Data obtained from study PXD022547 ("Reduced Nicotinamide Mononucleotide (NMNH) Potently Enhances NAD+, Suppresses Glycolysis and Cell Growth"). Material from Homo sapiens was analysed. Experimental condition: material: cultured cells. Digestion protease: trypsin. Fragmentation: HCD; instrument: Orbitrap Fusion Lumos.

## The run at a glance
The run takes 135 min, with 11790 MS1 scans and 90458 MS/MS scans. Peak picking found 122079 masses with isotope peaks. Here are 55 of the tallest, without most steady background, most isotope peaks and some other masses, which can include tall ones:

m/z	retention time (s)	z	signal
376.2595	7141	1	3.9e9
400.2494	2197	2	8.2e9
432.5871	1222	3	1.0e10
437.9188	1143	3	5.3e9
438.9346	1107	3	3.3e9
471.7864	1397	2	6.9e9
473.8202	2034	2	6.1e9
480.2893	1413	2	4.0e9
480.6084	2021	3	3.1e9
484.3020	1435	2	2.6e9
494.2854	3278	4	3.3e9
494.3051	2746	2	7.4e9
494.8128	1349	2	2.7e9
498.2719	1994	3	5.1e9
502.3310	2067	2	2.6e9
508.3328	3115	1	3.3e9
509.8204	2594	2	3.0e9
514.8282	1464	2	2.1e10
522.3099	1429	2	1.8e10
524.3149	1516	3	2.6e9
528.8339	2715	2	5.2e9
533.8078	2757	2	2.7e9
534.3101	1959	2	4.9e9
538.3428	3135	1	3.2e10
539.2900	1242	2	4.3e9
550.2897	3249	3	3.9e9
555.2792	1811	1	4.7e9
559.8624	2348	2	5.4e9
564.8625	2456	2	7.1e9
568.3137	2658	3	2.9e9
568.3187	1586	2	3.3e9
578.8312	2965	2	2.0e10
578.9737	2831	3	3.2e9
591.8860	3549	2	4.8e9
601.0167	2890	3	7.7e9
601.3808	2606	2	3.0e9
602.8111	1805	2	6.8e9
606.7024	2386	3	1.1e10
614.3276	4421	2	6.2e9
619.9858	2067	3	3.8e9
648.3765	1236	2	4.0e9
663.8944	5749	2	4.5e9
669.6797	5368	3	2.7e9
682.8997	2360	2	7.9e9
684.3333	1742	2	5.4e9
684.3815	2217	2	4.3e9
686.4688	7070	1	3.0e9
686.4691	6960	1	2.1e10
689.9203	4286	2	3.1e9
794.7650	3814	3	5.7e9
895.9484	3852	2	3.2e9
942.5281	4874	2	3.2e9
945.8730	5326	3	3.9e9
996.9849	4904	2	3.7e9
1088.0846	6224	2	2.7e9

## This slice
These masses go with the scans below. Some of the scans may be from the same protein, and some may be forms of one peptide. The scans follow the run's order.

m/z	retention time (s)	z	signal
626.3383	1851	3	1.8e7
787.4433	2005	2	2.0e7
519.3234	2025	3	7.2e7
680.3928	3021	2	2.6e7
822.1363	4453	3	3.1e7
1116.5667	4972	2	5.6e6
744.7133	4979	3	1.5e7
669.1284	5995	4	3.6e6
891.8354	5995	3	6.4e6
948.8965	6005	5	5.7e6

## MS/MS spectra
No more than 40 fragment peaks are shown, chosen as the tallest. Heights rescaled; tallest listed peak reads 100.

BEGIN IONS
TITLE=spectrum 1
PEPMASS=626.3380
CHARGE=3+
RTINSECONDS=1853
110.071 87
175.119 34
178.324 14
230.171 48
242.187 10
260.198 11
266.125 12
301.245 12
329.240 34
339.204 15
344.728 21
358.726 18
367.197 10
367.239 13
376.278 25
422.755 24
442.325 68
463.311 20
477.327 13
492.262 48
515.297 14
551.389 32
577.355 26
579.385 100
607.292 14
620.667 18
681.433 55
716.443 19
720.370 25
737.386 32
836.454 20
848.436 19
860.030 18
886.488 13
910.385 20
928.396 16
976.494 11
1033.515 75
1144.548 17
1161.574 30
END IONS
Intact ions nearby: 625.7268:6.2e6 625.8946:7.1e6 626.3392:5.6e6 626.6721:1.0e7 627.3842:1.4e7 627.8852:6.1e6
Annotated peaks: 110.071 (imm H); 175.119 (y1); 230.171 (whole tag); 266.125 (int HQ); 301.245 (a1); 329.240 (b1); 358.726 (b4++); 422.755 (b5++); 442.325 (b2); 492.262 (y4); 515.297 (b7++); 551.389 (a3); 579.385 (b3); 607.292 (y5); 620.667 (precursor-NH3+++); 716.443 (b4); 720.370 (y6); 848.436 (y7); 976.494 (y8); 1033.515 (y9); 1144.548 (y10-NH3); 1161.574 (y10)
Match: (+229.16)-VLHHQGQQLDSVMR (99%)
Protein: Synaptosomal-associated protein 47 (SNAP47, Q5SQN1)

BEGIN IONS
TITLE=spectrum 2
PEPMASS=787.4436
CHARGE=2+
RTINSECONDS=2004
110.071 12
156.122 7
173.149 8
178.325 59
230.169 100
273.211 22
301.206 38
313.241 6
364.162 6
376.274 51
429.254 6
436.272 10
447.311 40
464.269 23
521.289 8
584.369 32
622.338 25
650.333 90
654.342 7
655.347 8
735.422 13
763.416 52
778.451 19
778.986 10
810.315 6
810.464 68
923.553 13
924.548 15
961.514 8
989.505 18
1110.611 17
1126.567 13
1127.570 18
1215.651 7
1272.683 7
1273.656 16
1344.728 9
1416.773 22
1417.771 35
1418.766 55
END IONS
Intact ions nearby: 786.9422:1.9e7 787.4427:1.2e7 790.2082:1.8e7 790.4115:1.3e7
Annotated peaks: -
Match: no peptide assigned

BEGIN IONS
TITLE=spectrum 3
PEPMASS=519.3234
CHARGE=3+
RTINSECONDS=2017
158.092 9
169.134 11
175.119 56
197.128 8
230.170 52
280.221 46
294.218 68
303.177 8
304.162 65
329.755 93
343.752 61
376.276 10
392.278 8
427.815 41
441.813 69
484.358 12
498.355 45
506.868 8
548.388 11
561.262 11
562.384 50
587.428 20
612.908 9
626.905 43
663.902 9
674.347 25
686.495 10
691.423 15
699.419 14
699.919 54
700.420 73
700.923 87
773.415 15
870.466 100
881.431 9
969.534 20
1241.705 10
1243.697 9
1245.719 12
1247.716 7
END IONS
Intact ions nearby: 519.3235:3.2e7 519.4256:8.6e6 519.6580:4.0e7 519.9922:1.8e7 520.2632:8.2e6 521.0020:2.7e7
Annotated peaks: 158.092 (y1-NH3); 169.134 (int VP-CO); 175.119 (y1); 197.128 (int VP); 230.170 (whole tag); 294.218 (b1++); 304.162 (y2); 343.752 (b2++); 392.278 (b3++); 441.813 (b4++); 498.355 (b5++); 561.262 (y4); 562.384 (b6++); 587.428 (b1); 626.905 (b7++); 674.347 (y5); 686.495 (b2); 691.423 (b8++); 773.415 (y6); 870.466 (y7); 969.534 (y8)
Match: (+229.16)-K(+229.16)VPVIQEER (99%)
Protein: Non-structural maintenance of chromosomes element 4 homolog A (NSMCE4A, Q9NXX6)

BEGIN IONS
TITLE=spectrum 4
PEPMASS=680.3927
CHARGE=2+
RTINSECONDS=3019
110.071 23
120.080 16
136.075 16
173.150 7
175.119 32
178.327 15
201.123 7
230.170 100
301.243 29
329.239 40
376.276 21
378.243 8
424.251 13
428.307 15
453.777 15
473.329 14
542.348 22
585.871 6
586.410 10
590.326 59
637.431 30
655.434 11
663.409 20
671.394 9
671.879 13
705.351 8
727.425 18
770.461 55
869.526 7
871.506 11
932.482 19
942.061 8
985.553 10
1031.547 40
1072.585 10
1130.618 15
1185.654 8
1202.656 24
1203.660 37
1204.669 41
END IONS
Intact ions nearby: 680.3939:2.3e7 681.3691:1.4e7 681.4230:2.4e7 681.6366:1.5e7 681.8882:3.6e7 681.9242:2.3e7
Annotated peaks: 175.119 (y1); 201.123 (int SL); 230.170 (whole tag); 301.243 (a1); 329.239 (b1); 428.307 (b2); 542.348 (b3); 590.326 (y5); 655.434 (b4); 671.394 (precursor-H2O++); 671.879 (precursor-NH3++); 705.351 (y6); 770.461 (b5); 871.506 (b6); 932.482 (y8); 985.553 (b7); 1031.547 (y9); 1072.585 (b8)
Match: (+229.16)-VVNIDTNSLR (99%)
Protein: Nuclear receptor coactivator 3 (NCOA3, Q9Y6Q9)

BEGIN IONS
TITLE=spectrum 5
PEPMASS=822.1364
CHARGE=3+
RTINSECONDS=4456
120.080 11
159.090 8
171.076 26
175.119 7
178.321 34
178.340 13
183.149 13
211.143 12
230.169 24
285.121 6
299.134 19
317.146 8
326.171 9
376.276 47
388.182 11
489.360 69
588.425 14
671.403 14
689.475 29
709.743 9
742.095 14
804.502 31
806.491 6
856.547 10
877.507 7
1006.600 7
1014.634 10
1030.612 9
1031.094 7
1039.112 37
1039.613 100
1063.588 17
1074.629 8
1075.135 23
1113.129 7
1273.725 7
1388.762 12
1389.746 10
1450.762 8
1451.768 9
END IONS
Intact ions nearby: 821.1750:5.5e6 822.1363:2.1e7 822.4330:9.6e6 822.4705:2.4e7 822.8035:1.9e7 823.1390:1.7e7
Annotated peaks: -
Match: unassigned

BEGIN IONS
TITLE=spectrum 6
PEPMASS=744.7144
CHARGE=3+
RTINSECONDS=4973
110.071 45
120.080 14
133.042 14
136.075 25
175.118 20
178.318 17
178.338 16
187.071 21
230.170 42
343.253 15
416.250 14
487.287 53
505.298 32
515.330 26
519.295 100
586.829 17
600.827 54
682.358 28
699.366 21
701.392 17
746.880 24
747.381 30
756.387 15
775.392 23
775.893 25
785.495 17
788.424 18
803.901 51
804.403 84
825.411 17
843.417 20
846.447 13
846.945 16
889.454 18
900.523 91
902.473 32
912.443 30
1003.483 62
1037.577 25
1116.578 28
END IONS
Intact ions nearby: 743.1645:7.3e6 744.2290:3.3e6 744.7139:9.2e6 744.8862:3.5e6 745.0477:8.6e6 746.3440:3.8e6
Annotated peaks: 133.042 (imm C(cam)); 175.118 (y1); 230.170 (whole tag); 416.250 (b1); 487.287 (b2); 515.330 (y4); 699.366 (b4); 701.392 (y6); 756.387 (b5); 788.424 (y7); 825.411 (b6-H2O); 843.417 (b6); 902.473 (y8)
Match: (+229.16)-WAPDGSC(+57.02)ILTNSADNILR (99%)
Protein: Telomerase Cajal body protein 1 (WRAP53, Q9BUR4)

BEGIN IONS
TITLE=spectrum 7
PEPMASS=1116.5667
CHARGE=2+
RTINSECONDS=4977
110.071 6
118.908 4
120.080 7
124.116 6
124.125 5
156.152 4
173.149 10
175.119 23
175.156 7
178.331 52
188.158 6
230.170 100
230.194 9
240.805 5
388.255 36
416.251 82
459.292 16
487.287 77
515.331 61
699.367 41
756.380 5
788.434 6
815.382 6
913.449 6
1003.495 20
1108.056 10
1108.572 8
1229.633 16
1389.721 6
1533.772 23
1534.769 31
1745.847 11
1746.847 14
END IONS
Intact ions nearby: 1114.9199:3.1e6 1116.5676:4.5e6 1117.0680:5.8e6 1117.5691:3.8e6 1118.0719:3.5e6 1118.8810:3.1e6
Same neutral mass as scan 6, at another charge and at about the same time. The peaks in common include that scan's b1, b2, b4, b5, y1, y4 and y7.
Annotated peaks: 175.119 (y1); 230.170 (whole tag); 388.255 (a1); 416.251 (b1); 459.292 (a2); 487.287 (b2); 515.331 (y4); 699.367 (b4); 756.380 (b5); 788.434 (y7); 1108.056 (precursor-NH3++); 1229.633 (b9); 1389.721 (y12); 1533.772 (y14); 1534.769 (y14 13C); 1745.847 (y16); 1746.847 (y16 13C)
Match: (+229.16)-WAPDGSC(+57.02)ILTNSADNILR (99%)
Protein: Telomerase Cajal body protein 1 (WRAP53, Q9BUR4)

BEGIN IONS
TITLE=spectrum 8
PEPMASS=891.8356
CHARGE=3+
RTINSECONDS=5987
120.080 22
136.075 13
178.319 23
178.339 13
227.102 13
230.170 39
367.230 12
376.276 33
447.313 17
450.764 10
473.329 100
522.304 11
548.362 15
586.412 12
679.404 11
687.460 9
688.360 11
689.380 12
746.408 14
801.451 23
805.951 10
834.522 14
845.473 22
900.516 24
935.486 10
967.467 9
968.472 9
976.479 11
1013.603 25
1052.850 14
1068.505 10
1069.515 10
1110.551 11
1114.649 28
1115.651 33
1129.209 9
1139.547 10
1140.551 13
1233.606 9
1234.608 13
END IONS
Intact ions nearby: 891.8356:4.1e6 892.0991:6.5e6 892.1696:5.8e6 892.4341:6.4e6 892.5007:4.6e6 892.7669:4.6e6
Annotated peaks: 120.080 (imm F); 227.102 (int PE); 230.170 (whole tag); 376.276 (y1); 473.329 (y2); 586.412 (y3); 687.460 (y4); 688.360 (b4); 801.451 (b5); 834.522 (y5); 900.516 (b6); 1013.603 (b7); 1114.649 (b8); 1115.651 (b8 13C)
Match: (+229.16)-LGC(+57.02)QIVLTPELEGAEFTLPK(+229.16) (99%)
Protein: Ferredoxin-2, mitochondrial (FDX2, Q6P4F2)

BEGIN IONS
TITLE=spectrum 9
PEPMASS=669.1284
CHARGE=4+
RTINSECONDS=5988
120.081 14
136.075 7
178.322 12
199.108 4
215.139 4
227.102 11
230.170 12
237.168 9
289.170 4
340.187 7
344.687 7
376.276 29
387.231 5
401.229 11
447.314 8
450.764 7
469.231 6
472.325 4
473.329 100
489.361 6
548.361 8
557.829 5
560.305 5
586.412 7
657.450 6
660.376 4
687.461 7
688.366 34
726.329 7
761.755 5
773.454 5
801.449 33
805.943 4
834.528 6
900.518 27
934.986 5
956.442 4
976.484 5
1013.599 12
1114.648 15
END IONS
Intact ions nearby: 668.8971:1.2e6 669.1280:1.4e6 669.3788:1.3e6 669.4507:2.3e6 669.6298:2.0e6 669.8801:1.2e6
The same neutral mass as scan 8, at another charge and at about the same time. The peaks in common include that scan's b6, b7, b8, y1, y2, y3, y4 and y5.
Annotated peaks: 120.081 (imm F); 199.108 (int TP); 215.139 (int LT); 227.102 (int PE); 230.170 (whole tag); 237.168 (y2++); 340.187 (int PEL); 376.276 (y1); 469.231 (int PELE); 473.329 (y2); 560.305 (b3); 586.412 (y3); 687.461 (y4); 688.366 (b4); 773.454 (a5); 801.449 (b5); 834.528 (y5); 900.518 (b6); 1013.599 (b7); 1114.648 (b8)
Match: (+229.16)-LGC(+57.02)QIVLTPELEGAEFTLPK(+229.16) (99%)
Protein: Ferredoxin-2, mitochondrial (FDX2, Q6P4F2)

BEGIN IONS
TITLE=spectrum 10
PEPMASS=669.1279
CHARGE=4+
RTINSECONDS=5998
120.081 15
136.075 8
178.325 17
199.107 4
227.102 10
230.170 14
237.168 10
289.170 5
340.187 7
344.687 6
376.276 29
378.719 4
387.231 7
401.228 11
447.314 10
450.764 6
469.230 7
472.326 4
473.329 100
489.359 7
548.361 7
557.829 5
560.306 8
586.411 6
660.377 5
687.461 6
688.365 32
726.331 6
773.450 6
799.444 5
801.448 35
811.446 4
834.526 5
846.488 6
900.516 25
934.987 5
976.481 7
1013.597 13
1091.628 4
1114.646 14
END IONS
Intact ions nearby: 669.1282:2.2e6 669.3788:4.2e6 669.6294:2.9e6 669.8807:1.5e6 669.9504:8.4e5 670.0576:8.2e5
The same precursor as scan 9 and at about the same time. The peaks in common include scan 9's b7, b8, y1, y2, y2++, y3, y4 and y5.
Annotated peaks: 120.081 (imm F); 199.107 (int TP); 227.102 (int PE); 230.170 (whole tag); 237.168 (y2++); 340.187 (int PEL); 376.276 (y1); 469.230 (int PELE); 473.329 (y2); 560.306 (b3); 586.411 (y3); 687.461 (y4); 688.365 (b4); 773.450 (a5); 801.448 (b5); 834.526 (y5); 900.516 (b6); 1013.597 (b7); 1091.628 (y8); 1114.646 (b8)
Match: (+229.16)-LGC(+57.02)QIVLTPELEGAEFTLPK(+229.16) (99%)
Protein: Ferredoxin-2, mitochondrial (FDX2, Q6P4F2)

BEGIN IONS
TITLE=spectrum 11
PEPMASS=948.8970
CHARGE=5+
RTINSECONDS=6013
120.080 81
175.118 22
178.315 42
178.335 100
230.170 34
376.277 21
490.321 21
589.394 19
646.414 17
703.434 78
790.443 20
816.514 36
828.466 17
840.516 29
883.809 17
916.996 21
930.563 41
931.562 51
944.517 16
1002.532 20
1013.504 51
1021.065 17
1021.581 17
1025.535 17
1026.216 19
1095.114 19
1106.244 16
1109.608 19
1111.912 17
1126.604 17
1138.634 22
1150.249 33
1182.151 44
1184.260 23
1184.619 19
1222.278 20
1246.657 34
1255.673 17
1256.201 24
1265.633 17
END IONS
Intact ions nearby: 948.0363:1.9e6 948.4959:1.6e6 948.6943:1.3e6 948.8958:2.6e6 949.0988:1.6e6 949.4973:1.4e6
Annotated peaks: 120.080 (imm F); 175.118 (y1); 230.170 (whole tag); 490.321 (b2); 589.394 (b3); 646.414 (b4); 703.434 (b5); 816.514 (b6); 930.563 (b7); 931.562 (b7 13C); 1021.065 (y16++); 1025.535 (y25+++); 1246.657 (y20-NH3++)
Match: (+229.16)-LFVGGLNFNTDEQALEDHFSSFGPISEVVVVK(+229.16)DRETQR selected as M+2 (55%); alternatively another sequence or form (45%)
Protein: RNA-binding protein 3 (RBM3, P98179), if the peptide is right

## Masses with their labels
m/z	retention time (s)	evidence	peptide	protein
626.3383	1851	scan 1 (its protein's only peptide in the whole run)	(+229.16)-VLHHQGQQLDSVMR	SNAP47 (rests on one peptide)
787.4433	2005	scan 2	unassigned	-
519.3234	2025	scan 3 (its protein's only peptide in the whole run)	(+229.16)-K(+229.16)VPVIQEER	NSMCE4A (rests on one peptide)
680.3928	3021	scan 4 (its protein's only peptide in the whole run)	(+229.16)-VVNIDTNSLR	NCOA3 (rests on one peptide)
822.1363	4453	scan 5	unassigned	-
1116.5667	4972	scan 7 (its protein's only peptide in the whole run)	(+229.16)-WAPDGSC(+57.02)ILTNSADNILR	WRAP53 (rests on one peptide)
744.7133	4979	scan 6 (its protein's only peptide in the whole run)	(+229.16)-WAPDGSC(+57.02)ILTNSADNILR	WRAP53 (rests on one peptide)
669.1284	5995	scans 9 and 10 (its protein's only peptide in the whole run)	(+229.16)-LGC(+57.02)QIVLTPELEGAEFTLPK(+229.16)	FDX2 (rests on one peptide)
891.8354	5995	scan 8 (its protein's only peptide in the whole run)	(+229.16)-LGC(+57.02)QIVLTPELEGAEFTLPK(+229.16)	FDX2 (rests on one peptide)
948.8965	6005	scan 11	(+229.16)-LFVGGLNFNTDEQALEDHFSSFGPISEVVVVK(+229.16)DRETQR selected as M+2 (uncertain)	RBM3, if the peptide is right